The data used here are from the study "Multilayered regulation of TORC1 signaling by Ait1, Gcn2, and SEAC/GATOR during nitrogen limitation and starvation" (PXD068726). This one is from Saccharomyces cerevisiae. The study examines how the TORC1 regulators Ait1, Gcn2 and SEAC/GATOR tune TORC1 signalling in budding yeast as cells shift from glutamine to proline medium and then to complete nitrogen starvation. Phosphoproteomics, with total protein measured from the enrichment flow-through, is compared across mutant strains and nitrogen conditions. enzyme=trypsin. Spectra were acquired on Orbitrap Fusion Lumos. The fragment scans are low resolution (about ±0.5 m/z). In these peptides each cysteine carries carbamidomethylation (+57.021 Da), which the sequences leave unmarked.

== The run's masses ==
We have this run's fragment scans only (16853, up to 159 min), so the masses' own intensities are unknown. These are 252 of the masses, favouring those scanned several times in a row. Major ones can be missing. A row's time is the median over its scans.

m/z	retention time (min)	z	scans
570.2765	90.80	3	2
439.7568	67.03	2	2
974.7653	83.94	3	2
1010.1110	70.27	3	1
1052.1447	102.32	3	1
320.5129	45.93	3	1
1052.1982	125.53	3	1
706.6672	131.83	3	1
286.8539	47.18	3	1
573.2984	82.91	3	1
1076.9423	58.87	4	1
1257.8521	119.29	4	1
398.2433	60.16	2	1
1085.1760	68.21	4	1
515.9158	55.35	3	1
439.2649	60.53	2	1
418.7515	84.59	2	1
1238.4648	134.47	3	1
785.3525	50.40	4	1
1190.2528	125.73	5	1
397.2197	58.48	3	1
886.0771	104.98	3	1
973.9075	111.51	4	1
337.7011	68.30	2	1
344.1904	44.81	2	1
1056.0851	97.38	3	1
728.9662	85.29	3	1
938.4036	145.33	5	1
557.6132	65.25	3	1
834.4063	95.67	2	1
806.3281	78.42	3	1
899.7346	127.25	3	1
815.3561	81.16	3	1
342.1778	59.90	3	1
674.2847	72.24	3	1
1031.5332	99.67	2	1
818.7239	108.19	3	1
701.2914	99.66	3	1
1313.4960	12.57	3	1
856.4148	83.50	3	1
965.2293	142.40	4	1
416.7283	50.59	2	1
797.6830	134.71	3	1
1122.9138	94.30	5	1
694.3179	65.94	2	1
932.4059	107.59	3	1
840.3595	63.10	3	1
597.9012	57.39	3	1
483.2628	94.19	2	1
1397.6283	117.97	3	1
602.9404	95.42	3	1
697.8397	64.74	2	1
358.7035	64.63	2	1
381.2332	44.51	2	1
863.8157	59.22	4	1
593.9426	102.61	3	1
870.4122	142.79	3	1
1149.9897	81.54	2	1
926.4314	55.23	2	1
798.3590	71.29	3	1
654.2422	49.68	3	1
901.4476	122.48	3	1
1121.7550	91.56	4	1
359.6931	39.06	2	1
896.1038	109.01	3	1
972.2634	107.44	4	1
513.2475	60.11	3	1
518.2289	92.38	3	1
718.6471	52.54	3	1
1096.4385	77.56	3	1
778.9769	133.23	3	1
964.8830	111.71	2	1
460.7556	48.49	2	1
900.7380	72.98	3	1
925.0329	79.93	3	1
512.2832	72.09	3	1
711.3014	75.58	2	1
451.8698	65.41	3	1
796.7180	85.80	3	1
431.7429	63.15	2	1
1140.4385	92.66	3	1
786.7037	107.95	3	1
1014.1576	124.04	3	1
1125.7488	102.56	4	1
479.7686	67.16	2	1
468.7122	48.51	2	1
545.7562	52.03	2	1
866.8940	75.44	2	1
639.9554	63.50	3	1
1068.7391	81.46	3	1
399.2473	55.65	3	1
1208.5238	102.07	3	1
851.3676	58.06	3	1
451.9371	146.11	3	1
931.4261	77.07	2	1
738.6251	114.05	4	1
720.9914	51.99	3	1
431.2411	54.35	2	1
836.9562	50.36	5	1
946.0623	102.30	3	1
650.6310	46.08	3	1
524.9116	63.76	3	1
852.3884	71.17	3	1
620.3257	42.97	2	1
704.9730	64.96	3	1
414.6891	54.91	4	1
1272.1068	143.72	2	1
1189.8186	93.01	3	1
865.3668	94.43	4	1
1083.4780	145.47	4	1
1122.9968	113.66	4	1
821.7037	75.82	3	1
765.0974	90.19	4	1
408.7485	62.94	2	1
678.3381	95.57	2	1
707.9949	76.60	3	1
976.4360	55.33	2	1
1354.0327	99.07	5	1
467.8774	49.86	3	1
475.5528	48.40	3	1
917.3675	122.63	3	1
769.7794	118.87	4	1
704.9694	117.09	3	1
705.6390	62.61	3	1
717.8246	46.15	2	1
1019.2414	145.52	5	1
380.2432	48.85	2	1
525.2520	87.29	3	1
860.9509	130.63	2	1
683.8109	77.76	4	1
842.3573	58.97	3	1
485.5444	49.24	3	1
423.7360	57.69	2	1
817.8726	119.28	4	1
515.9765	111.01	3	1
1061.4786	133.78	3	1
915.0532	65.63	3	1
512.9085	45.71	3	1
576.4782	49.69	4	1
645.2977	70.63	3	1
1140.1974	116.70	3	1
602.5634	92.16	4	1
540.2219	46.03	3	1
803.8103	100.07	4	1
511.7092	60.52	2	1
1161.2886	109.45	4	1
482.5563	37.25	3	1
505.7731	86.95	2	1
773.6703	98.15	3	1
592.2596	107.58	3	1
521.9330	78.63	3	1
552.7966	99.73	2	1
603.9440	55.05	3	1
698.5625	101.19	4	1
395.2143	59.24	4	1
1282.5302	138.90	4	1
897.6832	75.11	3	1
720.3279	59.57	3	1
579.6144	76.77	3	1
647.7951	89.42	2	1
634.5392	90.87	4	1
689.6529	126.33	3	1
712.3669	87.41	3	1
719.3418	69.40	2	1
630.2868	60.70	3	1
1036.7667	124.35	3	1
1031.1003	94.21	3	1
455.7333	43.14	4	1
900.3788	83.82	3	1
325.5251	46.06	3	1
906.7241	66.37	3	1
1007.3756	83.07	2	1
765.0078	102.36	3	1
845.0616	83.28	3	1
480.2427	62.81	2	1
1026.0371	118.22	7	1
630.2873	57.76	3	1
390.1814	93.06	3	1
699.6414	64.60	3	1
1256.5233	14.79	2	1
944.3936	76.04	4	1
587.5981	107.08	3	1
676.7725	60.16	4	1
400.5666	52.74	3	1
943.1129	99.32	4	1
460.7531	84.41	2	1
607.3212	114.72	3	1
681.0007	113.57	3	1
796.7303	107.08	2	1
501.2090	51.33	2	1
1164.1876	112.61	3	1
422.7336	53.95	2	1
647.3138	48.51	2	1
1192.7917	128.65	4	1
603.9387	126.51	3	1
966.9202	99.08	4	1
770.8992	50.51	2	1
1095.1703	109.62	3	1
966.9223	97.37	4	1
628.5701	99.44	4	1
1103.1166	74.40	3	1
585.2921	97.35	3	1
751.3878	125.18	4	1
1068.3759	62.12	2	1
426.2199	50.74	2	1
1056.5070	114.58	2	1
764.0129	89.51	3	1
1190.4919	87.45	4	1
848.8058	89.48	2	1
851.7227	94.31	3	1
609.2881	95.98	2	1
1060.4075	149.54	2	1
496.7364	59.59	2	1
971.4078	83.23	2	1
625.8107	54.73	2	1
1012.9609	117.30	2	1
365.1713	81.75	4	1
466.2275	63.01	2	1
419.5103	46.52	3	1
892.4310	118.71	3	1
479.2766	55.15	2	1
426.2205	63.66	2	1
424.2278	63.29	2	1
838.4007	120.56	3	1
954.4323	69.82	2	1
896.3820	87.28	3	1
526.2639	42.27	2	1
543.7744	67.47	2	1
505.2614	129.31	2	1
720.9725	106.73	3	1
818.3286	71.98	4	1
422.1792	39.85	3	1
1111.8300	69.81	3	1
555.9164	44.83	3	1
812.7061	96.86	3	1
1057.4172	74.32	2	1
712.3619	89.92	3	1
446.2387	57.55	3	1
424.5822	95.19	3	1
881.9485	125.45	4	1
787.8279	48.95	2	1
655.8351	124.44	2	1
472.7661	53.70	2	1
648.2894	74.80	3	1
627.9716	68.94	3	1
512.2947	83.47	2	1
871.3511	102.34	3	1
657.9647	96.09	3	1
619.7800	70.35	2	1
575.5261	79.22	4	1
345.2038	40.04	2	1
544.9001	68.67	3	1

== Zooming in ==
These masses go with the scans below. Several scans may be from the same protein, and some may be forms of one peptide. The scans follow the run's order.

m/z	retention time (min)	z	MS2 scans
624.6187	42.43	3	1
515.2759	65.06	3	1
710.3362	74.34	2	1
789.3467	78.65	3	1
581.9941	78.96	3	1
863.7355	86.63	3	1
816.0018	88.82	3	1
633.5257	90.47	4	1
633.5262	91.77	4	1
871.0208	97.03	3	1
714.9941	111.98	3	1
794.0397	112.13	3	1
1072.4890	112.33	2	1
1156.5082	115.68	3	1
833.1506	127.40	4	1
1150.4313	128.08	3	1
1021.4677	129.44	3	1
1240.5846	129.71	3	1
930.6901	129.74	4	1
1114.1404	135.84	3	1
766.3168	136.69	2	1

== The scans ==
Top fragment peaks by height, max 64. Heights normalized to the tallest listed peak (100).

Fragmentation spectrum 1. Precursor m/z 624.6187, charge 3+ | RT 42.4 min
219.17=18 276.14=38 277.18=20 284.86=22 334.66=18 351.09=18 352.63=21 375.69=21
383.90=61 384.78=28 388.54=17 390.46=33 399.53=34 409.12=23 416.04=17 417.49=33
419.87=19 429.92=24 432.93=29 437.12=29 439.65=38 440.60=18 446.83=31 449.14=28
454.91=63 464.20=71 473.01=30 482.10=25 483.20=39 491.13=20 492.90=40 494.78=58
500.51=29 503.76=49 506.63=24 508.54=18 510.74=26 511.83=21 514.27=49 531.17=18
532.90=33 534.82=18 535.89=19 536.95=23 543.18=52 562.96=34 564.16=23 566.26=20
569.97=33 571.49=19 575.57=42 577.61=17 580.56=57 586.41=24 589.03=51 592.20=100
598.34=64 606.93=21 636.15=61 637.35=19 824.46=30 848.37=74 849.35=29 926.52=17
Identified fragments: 276.14: y2; 636.15: y6; 848.37: y8; 514.27: b4; 926.52: b8-H3PO4; 569.97: b10-H3PO4++; 531.17: y5-H2O or y10-H3PO4++; 592.20: parent-H3PO4+++
First choice: RRNSTVT(ph)EPDSSGETR
Confidence: 0.65
Not ruled out: RRNST(ph)VTEPDSSGETR - 0.15; RRNS(ph)TVTEPDSSGETR - 0.10

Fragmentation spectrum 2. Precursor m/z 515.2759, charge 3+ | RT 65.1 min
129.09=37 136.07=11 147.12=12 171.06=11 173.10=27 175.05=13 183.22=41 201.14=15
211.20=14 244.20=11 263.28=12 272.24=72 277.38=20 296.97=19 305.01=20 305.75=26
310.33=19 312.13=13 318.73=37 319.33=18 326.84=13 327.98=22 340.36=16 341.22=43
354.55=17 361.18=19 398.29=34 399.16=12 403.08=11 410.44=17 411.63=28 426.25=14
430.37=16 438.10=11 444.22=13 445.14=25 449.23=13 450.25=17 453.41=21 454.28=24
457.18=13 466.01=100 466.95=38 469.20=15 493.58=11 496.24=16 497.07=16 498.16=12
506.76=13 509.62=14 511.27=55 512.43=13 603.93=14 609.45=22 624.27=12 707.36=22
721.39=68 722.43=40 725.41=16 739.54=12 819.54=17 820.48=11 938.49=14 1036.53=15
Identified fragments: 175.05: y1; 272.24: y2; 496.24: y4; 609.45: y5; 819.54: y7; 410.44: y7++; 277.38: b5++; 327.98: b6++; 725.41: b7; 411.63: b8++; 341.22: y3-H3PO4; 511.27: y5-H3PO4; 398.29: y4-H3PO4 or b4-H2O; 509.62: parent-H2O+++; 512.43: y5-H3PO4 13C; 820.48: y7 13C
First choice: KLSSHTAPIIGS(ph)PR
Confidence: 0.99
Not ruled out: nothing close

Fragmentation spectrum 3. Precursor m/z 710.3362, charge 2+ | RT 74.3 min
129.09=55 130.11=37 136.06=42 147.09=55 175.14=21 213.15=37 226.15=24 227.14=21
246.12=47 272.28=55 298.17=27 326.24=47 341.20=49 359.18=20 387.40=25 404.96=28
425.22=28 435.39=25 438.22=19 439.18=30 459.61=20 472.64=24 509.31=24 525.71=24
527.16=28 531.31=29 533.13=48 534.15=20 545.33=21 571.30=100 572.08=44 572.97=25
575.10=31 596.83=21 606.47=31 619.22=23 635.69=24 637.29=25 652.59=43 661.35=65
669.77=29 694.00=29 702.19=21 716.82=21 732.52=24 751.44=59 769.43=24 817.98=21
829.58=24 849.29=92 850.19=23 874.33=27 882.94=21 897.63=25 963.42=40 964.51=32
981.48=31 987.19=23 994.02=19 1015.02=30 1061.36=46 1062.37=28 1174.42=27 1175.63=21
Identified fragments: 147.09: y1; 246.12: y2; 359.18: y3; 571.30: y5; 981.48: y9; 439.18: b3; 637.29: b5; 849.29: b7; 1061.36: b9; 531.31: b9++; 1174.42: b10; 129.09: y1-H2O; 525.71: y10-H3PO4++; 438.22: b4-H3PO4; 619.22: b5-H2O; 963.42: b9-H3PO4; 341.20: b3-H3PO4 or y3-H2O; 661.35: parent-H3PO4++; 850.19: b7 13C; 1062.37: b9 13C
First choice: DRS(ph)PTPDPDIVK
Confidence: 0.99
Not ruled out: nothing close

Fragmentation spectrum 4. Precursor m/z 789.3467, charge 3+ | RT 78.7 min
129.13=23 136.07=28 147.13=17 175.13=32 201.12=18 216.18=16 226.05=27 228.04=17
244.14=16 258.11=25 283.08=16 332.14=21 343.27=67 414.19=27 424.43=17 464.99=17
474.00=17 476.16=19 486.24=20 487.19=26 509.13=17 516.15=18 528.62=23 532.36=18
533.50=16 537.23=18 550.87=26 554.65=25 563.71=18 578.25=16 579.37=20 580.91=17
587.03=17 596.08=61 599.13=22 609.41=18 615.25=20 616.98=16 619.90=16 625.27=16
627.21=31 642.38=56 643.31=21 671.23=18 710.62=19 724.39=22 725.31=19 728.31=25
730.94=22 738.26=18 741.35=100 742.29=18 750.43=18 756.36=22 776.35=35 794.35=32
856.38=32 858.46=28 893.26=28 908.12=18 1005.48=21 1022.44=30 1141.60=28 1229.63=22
Identified fragments: 175.13: y1; 343.27: y3; 414.19: y4; 642.38: y6; 741.35: y7; 856.38: y8; 244.14: b2; 509.13: b4; 596.08: b5; 794.35: b7; 893.26: b8; 1022.44: b9; 625.27: y6-NH3; 724.39: y7-NH3; 226.05: b2-H2O; 578.25: b5-H2O; 776.35: b7-H2O; 216.18: a2; 643.31: y6 13C; 742.29: y7 13C
First choice: NEQHSPTVESSS(ph)FDVNNAPAR
Confidence: 0.35
Not ruled out: NEQHSPTVESS(ph)SFDVNNAPAR - 0.35; NEQHSPTVES(ph)SSFDVNNAPAR - 0.25

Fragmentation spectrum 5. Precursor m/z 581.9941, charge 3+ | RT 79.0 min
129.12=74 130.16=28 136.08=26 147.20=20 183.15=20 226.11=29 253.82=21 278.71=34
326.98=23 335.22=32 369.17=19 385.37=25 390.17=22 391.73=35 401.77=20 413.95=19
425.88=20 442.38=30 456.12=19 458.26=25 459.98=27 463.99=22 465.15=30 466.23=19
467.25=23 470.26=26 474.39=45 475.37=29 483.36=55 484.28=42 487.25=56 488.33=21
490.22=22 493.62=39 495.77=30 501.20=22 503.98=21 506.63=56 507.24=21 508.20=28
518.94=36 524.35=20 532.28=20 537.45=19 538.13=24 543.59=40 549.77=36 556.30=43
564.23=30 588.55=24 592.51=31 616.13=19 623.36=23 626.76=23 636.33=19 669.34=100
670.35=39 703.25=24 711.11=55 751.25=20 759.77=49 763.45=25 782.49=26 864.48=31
Identified fragments: 147.20: y1; 390.17: y3; 487.25: y4; 226.11: b2; 592.51: b6; 763.45: b8; 864.48: b9; 129.12: y1-H2O; 470.26: y4-NH3; 556.30: y5-H3PO4; 782.49: y7-H3PO4; 711.11: y14-H3PO4++ or y13++; 549.77: parent-H3PO4+++; 488.33: y4 13C
First choice: KPPGIVGNTLLS(ph)PSRK
Confidence: 0.99
Not ruled out: nothing close

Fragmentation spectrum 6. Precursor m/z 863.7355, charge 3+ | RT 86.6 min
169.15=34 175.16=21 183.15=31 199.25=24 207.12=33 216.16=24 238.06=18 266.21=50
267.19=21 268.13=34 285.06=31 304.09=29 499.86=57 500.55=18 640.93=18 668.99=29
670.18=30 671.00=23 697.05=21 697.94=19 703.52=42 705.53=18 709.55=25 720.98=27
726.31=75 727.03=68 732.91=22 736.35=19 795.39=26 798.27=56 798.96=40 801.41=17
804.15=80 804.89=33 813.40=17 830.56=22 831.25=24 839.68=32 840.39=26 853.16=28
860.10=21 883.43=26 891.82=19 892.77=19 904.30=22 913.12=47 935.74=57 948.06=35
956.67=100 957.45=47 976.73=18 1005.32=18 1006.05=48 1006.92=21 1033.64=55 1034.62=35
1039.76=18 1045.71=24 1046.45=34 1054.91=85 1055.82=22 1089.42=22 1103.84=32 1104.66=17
Identified fragments: 175.16: y1; 304.09: y2; 830.56: y7; 499.86: y9++; 853.16: y15++; 1054.91: y19++; 1103.84: y20++; 736.35: y20+++; 216.16: b2; 640.93: y12-H3PO4++; 839.68: y16-H3PO4++; 913.12: y17-H3PO4++; 956.67: y18-H3PO4++; 285.06: b3-H3PO4; 804.15: y15-H3PO4++ or y14++; 813.40: b7 or y7-NH3; 883.43: b9-H3PO4 or y8-H2O
First choice: SQS(ph)PVSFAPTQGRS(ph)PAAIRGEER isolated at M+1
Confidence: 0.95
Not ruled out: nothing close

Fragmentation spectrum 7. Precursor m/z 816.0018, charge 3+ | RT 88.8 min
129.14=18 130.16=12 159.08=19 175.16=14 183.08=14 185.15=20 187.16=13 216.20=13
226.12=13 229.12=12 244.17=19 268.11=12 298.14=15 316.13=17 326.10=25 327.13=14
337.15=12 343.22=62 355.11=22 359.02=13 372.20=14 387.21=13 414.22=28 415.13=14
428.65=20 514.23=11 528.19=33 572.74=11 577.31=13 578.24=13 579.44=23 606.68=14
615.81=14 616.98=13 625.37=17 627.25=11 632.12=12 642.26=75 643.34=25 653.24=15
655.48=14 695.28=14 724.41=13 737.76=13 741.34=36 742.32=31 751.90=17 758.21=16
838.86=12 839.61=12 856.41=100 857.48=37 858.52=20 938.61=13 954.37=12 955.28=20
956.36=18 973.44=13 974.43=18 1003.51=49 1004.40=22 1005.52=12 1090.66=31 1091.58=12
Identified fragments: 175.16: y1; 343.22: y3; 414.22: y4; 528.19: y5; 642.26: y6; 741.34: y7; 856.41: y8; 1003.51: y9; 1090.66: y10; 244.17: b2; 372.20: b3; 387.21: b6++; 973.44: b8; 229.12: y2-NH3; 355.11: b3-NH3; 737.76: y13++ or y14-H3PO4++; 643.34: y6 13C; 857.48: y8 13C; 1091.58: y10 13C
First choice: NEQHS(ph)PTVESS(ph)SFDVNNAPAR
Confidence: 0.55
Not ruled out: NEQHS(ph)PTVES(ph)SSFDVNNAPAR - 0.20; NEQHS(ph)PTVESSS(ph)FDVNNAPAR - 0.15

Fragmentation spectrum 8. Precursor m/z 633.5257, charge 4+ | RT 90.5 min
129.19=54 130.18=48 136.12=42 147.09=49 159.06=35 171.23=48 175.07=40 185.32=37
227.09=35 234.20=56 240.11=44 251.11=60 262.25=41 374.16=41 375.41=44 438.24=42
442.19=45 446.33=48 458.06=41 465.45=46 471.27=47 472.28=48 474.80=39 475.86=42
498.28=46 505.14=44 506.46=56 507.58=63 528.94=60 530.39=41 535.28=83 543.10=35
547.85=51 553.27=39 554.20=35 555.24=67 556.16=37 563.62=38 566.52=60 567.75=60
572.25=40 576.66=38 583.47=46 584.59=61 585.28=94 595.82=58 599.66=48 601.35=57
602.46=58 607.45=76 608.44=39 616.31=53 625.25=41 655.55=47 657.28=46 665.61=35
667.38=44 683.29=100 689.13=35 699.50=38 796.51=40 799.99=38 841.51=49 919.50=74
Identified fragments: 175.07: y1; 446.33: y4; 583.47: y5; 841.51: y7; 607.45: y11++; 683.29: b6
First choice: HTAEDELEDT(ph)PSDGIEEHLSAR
Confidence: 0.90
Not ruled out: nothing close

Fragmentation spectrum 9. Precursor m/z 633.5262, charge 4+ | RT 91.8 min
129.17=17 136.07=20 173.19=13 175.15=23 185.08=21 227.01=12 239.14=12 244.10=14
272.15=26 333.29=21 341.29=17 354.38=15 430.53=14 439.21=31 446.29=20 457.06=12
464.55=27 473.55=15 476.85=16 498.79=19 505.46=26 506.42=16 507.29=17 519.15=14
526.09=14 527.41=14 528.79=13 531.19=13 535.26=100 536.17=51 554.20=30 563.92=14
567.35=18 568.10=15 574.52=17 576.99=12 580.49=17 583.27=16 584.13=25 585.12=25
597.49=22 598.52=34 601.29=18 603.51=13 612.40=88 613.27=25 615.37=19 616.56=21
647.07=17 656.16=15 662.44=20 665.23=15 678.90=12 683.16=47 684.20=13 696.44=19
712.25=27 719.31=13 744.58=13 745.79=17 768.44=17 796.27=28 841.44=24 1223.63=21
The same precursor as scan 8. Recurring here: that scan's b6, y1, y4, y5 and y7.
Identified fragments: 175.15: y1; 333.29: y3; 446.29: y4; 583.27: y5; 841.44: y7; 563.92: y10++; 656.16: y12++; 239.14: b2; 439.21: b4; 554.20: b5; 683.16: b6; 796.27: b7; 598.52: y11-H2O++; 665.23: b6-H2O; 712.25: y6 or b13-H3PO4++; 684.20: b6 13C
First choice: HTAEDELEDT(ph)PSDGIEEHLSAR
Confidence: 0.85
Not ruled out: HTAEDELEDTPS(ph)DGIEEHLSAR - 0.15

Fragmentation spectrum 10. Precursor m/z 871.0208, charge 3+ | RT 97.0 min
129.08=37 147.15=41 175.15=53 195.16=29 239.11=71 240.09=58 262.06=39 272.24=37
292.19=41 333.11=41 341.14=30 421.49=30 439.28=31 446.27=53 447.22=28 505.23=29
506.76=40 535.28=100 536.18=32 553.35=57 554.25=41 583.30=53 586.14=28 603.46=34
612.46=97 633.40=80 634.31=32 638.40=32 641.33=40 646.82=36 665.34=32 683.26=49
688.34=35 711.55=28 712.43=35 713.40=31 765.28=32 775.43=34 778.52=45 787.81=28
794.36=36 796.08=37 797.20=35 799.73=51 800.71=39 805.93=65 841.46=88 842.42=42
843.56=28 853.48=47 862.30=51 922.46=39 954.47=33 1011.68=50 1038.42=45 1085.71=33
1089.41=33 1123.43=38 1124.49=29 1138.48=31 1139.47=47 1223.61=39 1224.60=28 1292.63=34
Compared with scan 9, the neutral mass is about 79.96 Da heavier. The peaks in common include that scan's b2, b4, b6, y1, y3, y4, y5 and y7.
Identified fragments: 175.15: y1; 333.11: y3; 446.27: y4; 583.30: y5; 712.43: y6; 841.46: y7; 421.49: y7++; 954.47: y8; 239.11: b2; 439.28: b4; 683.26: b6; 1123.43: b10-H3PO4; 292.19: b3-H2O or y5++; 842.42: y7 13C; 1124.49: b10-H3PO4 13C
First choice: HTAEDELEDT(ph)PS(ph)DGIEEHLSAR
Confidence: 0.99
Not ruled out: nothing close

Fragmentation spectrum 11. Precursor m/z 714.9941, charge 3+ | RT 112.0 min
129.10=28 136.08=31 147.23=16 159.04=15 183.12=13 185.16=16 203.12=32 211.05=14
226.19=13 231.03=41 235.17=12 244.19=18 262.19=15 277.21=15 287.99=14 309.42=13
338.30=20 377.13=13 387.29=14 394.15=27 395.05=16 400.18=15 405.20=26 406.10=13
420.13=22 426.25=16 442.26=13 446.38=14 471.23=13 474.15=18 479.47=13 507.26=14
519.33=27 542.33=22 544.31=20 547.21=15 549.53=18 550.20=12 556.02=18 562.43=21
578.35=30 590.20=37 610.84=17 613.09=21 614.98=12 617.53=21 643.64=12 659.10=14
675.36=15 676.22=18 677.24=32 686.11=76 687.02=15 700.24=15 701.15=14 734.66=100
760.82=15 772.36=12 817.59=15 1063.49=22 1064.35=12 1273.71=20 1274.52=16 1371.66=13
Identified fragments: 147.23: y1; 262.19: y2; 309.42: y5++; 1371.66: y12; 231.03: b2; 394.15: b3; 507.26: b4; 578.35: b5; 675.36: b6; 772.36: b7; 129.10: y1-H2O; 244.19: y2-H2O; 519.33: y5-H3PO4; 590.20: y6-H3PO4; 1063.49: y10-H3PO4; 1273.71: y12-H3PO4; 677.24: y12-H2O++; 203.12: a2; 686.11: y12++ or y13-H3PO4++; 734.66: y13++ or y14-H3PO4++; 136.08: immonium Y; 1064.35: y10-H3PO4 13C
First choice: TEYLAPPPLSEEQAS(ph)STDK
Confidence: 0.40
Not ruled out: TEYLAPPPLSEEQASS(ph)TDK - 0.30; TEYLAPPPLSEEQASST(ph)DK - 0.25

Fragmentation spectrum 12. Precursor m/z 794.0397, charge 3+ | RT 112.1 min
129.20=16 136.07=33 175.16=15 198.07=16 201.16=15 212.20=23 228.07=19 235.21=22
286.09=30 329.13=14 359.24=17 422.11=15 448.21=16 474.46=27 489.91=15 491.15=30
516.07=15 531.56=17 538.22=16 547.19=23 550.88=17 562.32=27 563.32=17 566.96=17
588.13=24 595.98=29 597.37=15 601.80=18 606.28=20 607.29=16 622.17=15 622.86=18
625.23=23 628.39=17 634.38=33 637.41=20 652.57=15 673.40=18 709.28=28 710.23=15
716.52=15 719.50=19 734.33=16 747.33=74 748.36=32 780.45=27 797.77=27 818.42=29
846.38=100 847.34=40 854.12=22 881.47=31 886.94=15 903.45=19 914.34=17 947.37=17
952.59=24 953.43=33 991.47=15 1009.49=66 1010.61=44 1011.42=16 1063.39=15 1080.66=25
Identified fragments: 491.15: y4; 562.32: y5; 709.28: y6; 780.45: y7; 881.47: y8; 952.59: y9; 1009.49: y10; 1080.66: y11; 547.19: b5; 634.38: b6; 747.33: b7; 846.38: b8; 947.37: b9; 474.46: b9++; 991.47: y10-H2O; 601.80: b12-H3PO4++; 637.41: b13-H3PO4++; 606.28: b11-H2O++ or a6; 710.23: y6 13C; 748.36: b7 13C; 847.34: b8 13C; 1010.61: y10 13C
First choice: TRSSDSLVTDS(ph)AAGATAFACALK
Confidence: 0.90
Not ruled out: TRSSDSLVT(ph)DSAAGATAFACALK - 0.10

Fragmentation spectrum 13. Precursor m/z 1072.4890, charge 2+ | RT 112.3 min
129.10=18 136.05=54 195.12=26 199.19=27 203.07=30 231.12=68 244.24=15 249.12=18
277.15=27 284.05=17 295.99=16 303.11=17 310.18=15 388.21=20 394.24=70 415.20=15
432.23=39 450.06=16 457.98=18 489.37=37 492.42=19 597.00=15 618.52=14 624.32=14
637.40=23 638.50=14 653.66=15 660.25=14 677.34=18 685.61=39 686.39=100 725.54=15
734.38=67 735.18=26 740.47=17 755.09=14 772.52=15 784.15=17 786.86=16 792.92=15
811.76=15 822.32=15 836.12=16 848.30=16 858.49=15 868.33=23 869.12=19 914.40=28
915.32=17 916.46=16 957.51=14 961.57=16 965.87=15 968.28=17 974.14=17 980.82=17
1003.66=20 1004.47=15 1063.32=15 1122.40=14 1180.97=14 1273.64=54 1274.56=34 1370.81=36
Identified fragments: 450.06: y4; 1274.56: y11; 686.39: y12++; 231.12: b2; 394.24: b3; 772.52: b7; 129.10: y1-H2O; 244.24: y2-H2O; 432.23: y4-H2O; 1273.64: y12-H3PO4; 1370.81: y13-H3PO4; 734.38: y14-H3PO4++; 203.07: a2; 136.05: immonium Y
First choice: TEYLAPPPLSEEQAS(ph)STDK isolated at M+1
Confidence: 0.55
Not ruled out: TEYLAPPPLSEEQASS(ph)TDK isolated at M+1 - 0.10; TEYLAPPPLSEEQASST(ph)DK isolated at M+1 - 0.05

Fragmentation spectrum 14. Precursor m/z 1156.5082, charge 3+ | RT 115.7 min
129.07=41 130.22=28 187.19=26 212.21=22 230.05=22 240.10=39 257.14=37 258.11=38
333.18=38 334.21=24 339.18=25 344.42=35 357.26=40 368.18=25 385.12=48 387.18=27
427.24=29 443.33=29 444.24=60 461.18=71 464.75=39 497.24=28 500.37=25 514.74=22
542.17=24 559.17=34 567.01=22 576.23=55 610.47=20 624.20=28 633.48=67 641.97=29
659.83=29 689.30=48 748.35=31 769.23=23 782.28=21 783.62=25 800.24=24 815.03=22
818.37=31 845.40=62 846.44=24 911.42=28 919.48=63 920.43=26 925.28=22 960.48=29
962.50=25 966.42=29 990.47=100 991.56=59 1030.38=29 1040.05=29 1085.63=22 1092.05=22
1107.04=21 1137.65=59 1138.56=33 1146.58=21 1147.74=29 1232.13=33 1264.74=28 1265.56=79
Identified fragments: 333.18: y3; 461.18: y4; 576.23: y5; 689.30: y6; 818.37: y7; 919.48: y8; 990.47: y9; 1137.65: y10; 1265.56: y11; 633.48: y11++; 258.11: b2; 357.26: b3; 444.24: b4; 845.40: b8; 960.48: b9; 1146.58: b11; 129.07: y1-H2O; 559.17: y5-NH3; 240.10: b2-H2O; 339.18: b3-H2O; 427.24: b4-NH3; 230.05: a2; 846.44: b8 13C; 920.43: y8 13C; 991.56: y9 13C; 1138.56: y10 13C
First choice: KEVSNSTVDADNGAS(ph)DFEAGQQFATELDQGEK
Confidence: 0.90
Not ruled out: nothing close

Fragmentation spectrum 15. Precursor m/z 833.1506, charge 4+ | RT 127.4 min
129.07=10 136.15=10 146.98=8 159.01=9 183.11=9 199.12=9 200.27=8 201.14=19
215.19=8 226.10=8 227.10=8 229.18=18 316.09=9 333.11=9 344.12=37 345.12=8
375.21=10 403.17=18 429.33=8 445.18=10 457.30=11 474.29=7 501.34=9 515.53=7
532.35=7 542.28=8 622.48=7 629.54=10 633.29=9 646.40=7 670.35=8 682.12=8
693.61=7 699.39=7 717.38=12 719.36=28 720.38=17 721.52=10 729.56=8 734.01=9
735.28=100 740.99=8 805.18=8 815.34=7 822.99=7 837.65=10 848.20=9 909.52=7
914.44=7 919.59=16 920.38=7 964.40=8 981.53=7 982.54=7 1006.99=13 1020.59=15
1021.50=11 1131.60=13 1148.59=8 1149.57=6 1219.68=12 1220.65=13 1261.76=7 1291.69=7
Identified fragments: 146.98: y1; 622.48: y5; 719.36: y6; 919.59: y8; 1020.59: y9; 1148.59: y10; 1219.68: y11; 229.18: b2; 344.12: b3; 129.07: y1-H2O; 1131.60: y10-NH3; 1006.99: b19-H3PO4++; 201.14: a2; 316.09: a3; 542.28: a5; 457.30: b4 or y4-H2O; 159.01: immonium W; 720.38: y6 13C; 1021.50: y9 13C; 1149.57: y10 13C
First choice: IDDLLDWDGPKS(ph)DTDTTAAAQTSLPFAEKK
Confidence: 0.25
Not ruled out: IDDLLDWDGPKSDTDTT(ph)AAAQTSLPFAEKK - 0.25; IDDLLDWDGPKSDTDT(ph)TAAAQTSLPFAEKK - 0.20; IDDLLDWDGPKSDT(ph)DTTAAAQTSLPFAEKK - 0.15

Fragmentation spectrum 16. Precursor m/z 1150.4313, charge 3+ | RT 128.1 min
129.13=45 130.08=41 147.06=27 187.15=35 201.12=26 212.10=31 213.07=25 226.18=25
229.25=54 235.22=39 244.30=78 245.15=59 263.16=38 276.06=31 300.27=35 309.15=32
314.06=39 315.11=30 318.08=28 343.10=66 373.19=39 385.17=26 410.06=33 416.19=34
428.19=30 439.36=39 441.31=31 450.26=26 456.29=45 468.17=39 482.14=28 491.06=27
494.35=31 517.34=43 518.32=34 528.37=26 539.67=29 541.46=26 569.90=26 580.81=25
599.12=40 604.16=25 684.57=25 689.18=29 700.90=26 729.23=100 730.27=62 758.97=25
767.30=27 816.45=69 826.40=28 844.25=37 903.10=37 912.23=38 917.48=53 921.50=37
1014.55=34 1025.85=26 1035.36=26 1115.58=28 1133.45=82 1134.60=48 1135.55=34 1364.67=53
Identified fragments: 147.06: y1; 244.30: y2; 416.19: y4; 517.34: y5; 729.23: y7; 816.45: y8; 917.48: y9; 229.25: b2; 343.10: b3; 456.29: b4; 129.13: y1-H2O; 226.18: y2-H2O; 1115.58: y11-H2O; 1035.36: b9-H3PO4; 201.12: a2; 1133.45: y11 or b9; 730.27: y7 13C
First choice: NNNINS(ph)NS(ph)DDDDDEFGDFQSETSPDTTAPK
Confidence: 0.65
Not ruled out: NNNINSNS(ph)DDDDDEFGDFQS(ph)ETSPDTTAPK - 0.10; NNNINS(ph)NSDDDDDEFGDFQS(ph)ETSPDTTAPK - 0.10

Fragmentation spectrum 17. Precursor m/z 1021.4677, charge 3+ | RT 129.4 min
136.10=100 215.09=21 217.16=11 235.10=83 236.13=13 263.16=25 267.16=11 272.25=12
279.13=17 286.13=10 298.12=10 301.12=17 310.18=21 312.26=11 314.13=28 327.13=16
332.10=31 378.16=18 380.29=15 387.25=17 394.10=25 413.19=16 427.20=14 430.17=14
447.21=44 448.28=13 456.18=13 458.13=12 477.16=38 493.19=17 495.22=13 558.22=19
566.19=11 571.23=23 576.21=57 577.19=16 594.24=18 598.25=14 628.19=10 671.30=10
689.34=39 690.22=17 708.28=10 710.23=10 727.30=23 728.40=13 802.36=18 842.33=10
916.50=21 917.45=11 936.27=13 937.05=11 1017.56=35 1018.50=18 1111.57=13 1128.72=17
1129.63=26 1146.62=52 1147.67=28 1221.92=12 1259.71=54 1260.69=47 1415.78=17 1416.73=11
Identified fragments: 310.18: y2; 447.21: y3; 576.21: y4; 689.34: y5; 802.36: y6; 916.50: y7; 1017.56: y8; 1146.62: y9; 1259.71: y10; 1415.78: y12; 263.16: b2; 378.16: b3; 493.19: b4; 594.24: b5; 430.17: y3-NH3; 936.27: y16-H3PO4++; 235.10: a2; 136.10: immonium Y; 448.28: y3 13C; 577.19: y4 13C; 690.22: y5 13C; 917.45: y7 13C; 1018.50: y8 13C; 1147.67: y9 13C; 1260.69: y10 13C; 1416.73: y12 13C
First choice: VYDDTIGDVDT(ph)QEDGVIETNIIEHYK isolated at M+1
Confidence: 0.98
Not ruled out: nothing close

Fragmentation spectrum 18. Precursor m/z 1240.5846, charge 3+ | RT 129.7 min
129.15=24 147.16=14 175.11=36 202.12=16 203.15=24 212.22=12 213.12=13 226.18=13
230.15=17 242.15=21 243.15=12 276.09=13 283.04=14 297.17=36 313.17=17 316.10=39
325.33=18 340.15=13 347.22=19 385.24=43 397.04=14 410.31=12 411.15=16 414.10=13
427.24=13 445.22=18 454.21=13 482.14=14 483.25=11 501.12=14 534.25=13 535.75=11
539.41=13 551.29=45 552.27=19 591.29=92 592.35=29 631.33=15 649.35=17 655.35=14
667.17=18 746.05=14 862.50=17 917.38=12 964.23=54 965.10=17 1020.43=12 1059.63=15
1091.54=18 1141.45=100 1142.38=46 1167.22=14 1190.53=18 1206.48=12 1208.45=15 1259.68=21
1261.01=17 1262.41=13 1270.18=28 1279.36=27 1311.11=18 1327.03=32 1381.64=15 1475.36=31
Identified fragments: 147.16: y1; 276.09: y2; 347.22: y3; 591.29: y5; 1020.43: y9; 1091.54: y10; 631.33: b6; 316.10: b6++; 1279.36: b23++; 129.15: y1-H2O; 501.12: b5-NH3; 1270.18: b23-H2O++; 1059.63: y21-H3PO4++ or a10; 592.35: y5 13C
First choice: TSNSKIDDLLDWDGPKS(ph)DTDTTAAAQTSLPFAEK isolated at M+1
Confidence: 0.25
Not ruled out: TSNSKIDDLLDWDGPKSDTDTT(ph)AAAQTSLPFAEK isolated at M+1 - 0.20; TSNSKIDDLLDWDGPKSDTDT(ph)TAAAQTSLPFAEK isolated at M+1 - 0.15; TSNSKIDDLLDWDGPKSDT(ph)DTTAAAQTSLPFAEK isolated at M+1 - 0.15

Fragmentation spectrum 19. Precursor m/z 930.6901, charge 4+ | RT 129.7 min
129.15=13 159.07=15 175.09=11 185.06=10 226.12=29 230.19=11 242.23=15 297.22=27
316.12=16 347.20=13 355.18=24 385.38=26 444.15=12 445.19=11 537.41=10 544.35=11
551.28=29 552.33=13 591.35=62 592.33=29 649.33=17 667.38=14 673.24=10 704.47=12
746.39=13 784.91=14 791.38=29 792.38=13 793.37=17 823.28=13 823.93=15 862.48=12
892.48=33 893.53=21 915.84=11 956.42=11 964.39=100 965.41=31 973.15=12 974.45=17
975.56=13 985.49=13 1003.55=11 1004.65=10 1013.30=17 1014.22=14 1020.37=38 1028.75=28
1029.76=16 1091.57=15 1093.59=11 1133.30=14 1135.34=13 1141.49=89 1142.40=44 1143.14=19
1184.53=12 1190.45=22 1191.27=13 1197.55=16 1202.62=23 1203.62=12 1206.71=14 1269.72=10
Identified fragments: 347.20: y3; 591.35: y5; 704.47: y6; 791.38: y7; 892.48: y8; 1020.37: y9; 1091.57: y10; 316.12: b6++; 746.39: b7; 974.45: b9; 544.35: b10++; 1202.62: b11; 956.42: b9-H2O; 985.49: b18-H3PO4++; 1093.59: b20-H3PO4++; 159.07: immonium W; 592.33: y5 13C; 792.38: y7 13C; 975.56: b9 13C; 1203.62: b11 13C
First choice: TSNSKIDDLLDWDGPKS(ph)DTDTTAAAQTSLPFAEK isolated at M+1
Confidence: 0.70
Not ruled out: TSNSKIDDLLDWDGPKSDT(ph)DTTAAAQTSLPFAEK isolated at M+1 - 0.15; TSNSKIDDLLDWDGPKSDTDTT(ph)AAAQTSLPFAEK isolated at M+1 - 0.05; TSNSKIDDLLDWDGPKSDTDT(ph)TAAAQTSLPFAEK isolated at M+1 - 0.05

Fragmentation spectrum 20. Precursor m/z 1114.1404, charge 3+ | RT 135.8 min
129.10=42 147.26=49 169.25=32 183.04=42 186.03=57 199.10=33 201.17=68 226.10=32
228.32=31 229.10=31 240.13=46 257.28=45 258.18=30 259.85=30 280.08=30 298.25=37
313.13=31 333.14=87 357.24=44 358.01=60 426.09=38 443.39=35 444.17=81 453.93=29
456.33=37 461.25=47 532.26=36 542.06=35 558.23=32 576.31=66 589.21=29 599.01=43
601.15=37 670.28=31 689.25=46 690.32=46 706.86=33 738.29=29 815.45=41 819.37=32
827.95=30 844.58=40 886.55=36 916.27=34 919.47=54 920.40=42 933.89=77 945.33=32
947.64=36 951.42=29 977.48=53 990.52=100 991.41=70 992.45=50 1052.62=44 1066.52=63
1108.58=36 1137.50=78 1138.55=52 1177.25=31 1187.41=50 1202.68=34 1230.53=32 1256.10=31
Identified fragments: 147.26: y1; 333.14: y3; 461.25: y4; 576.31: y5; 689.25: y6; 919.47: y8; 990.52: y9; 1137.50: y10; 945.33: b18++; 129.10: y1-H2O; 201.17: a2; 991.41: y9 13C; 1138.55: y10 13C
First choice: EVSNSTVDADNGAS(ph)DFEAGQQFATELDQGEK isolated at M+1
Confidence: 0.70
Not ruled out: nothing close

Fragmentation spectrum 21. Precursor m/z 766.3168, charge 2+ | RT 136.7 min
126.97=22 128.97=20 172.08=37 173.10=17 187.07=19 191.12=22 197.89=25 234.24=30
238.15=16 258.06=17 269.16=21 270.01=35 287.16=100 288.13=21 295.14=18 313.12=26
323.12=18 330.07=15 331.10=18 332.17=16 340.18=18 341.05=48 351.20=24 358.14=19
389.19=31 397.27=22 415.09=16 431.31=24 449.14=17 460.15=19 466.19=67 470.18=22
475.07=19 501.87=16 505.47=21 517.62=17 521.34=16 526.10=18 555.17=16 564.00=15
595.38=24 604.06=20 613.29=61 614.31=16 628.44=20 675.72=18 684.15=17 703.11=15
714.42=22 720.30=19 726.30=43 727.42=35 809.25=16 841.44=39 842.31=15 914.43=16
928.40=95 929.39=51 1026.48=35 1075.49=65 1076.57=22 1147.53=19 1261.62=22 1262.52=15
Identified fragments: 234.24: y2; 397.27: y3; 470.18: y7++; 1026.48: y8; 172.08: b2; 287.16: b3; 358.14: b4; 466.19: y4-H3PO4; 613.29: y5-H3PO4; 726.30: y6-H3PO4; 841.44: y7-H3PO4; 928.40: y8-H3PO4; 1075.49: y9-H3PO4; 1261.62: y11-H3PO4; 269.16: b3-H2O; 340.18: b4-H2O; 614.31: y5-H3PO4 13C; 842.31: y7-H3PO4 13C; 929.39: y8-H3PO4 13C; 1076.57: y9-H3PO4 13C; 1262.52: y11-H3PO4 13C
First choice: GNDAFSDLFS(ph)YSK isolated at M+1
Confidence: 0.95
Not ruled out: nothing close

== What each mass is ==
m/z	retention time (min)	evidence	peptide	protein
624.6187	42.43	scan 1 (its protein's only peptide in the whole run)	RRNSTVT(ph)EPDSSGETR (site uncertain)	NSE4 (rests on one peptide)
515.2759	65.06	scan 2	KLSSHTAPIIGS(ph)PR	RTC1
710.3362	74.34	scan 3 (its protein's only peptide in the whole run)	DRS(ph)PTPDPDIVK	BRE4 (rests on one peptide)
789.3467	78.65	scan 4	NEQHSPTVESSS(ph)FDVNNAPAR (site uncertain)	RCR2
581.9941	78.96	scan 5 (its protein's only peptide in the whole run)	KPPGIVGNTLLS(ph)PSRK	MVB12 (rests on one peptide)
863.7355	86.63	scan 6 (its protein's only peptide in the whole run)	SQS(ph)PVSFAPTQGRS(ph)PAAIRGEER isolated at M+1	USA1 (rests on one peptide)
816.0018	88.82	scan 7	NEQHS(ph)PTVESS(ph)SFDVNNAPAR (site uncertain)	RCR2
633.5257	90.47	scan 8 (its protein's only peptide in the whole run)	HTAEDELEDT(ph)PSDGIEEHLSAR	CUS1 (rests on one peptide)
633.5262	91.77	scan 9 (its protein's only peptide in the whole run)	HTAEDELEDT(ph)PSDGIEEHLSAR (site uncertain)	CUS1 (rests on one peptide)
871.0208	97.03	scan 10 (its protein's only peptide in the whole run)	HTAEDELEDT(ph)PS(ph)DGIEEHLSAR	CUS1 (rests on one peptide)
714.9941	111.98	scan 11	TEYLAPPPLSEEQAS(ph)STDK (site uncertain)	RCR2
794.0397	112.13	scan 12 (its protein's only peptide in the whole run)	TRSSDSLVTDS(ph)AAGATAFACALK (site uncertain)	PHO8 (rests on one peptide)
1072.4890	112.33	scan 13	TEYLAPPPLSEEQAS(ph)STDK isolated at M+1 (uncertain)	RCR2, if the peptide is right
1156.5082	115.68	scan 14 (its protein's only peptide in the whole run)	KEVSNSTVDADNGAS(ph)DFEAGQQFATELDQGEK	MUP1 (rests on one peptide)
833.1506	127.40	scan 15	IDDLLDWDGPKS(ph)DTDTTAAAQTSLPFAEKK (site uncertain)	ENT5
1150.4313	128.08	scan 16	NNNINS(ph)NS(ph)DDDDDEFGDFQSETSPDTTAPK (site uncertain)	ENT5
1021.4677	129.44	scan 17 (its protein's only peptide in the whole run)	VYDDTIGDVDT(ph)QEDGVIETNIIEHYK isolated at M+1	MUP1 (rests on one peptide)
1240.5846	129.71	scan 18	TSNSKIDDLLDWDGPKS(ph)DTDTTAAAQTSLPFAEK isolated at M+1 (only a guess)	ENT5, if the peptide is right
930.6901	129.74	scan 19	TSNSKIDDLLDWDGPKS(ph)DTDTTAAAQTSLPFAEK isolated at M+1 (site uncertain)	ENT5
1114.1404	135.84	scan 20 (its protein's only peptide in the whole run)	EVSNSTVDADNGAS(ph)DFEAGQQFATELDQGEK isolated at M+1 (uncertain)	MUP1, if the peptide is right (rests on one peptide)
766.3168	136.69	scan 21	GNDAFSDLFS(ph)YSK isolated at M+1	ENT5

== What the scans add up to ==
- Scans 4, 7 and 11: 2 peptides of Protein RCR2 (RCR2, Q03446). These scans cover residues 129-147 and 185-205 of its 210 residues. Scan 13 may belong here too.
- Scans 14 and 17: 2 peptides of High-affinity methionine permease (MUP1, P50276). These scans cover residues 28-59 and 542-567 of its 574 residues. Scan 20 may belong here too.
- Scans 15, 16, 19 and 21: 4 peptides of Epsin-5 (ENT5, Q03769). These scans cover residues 317-381 and 396-408 of its 411 residues. Scan 18 may belong here too.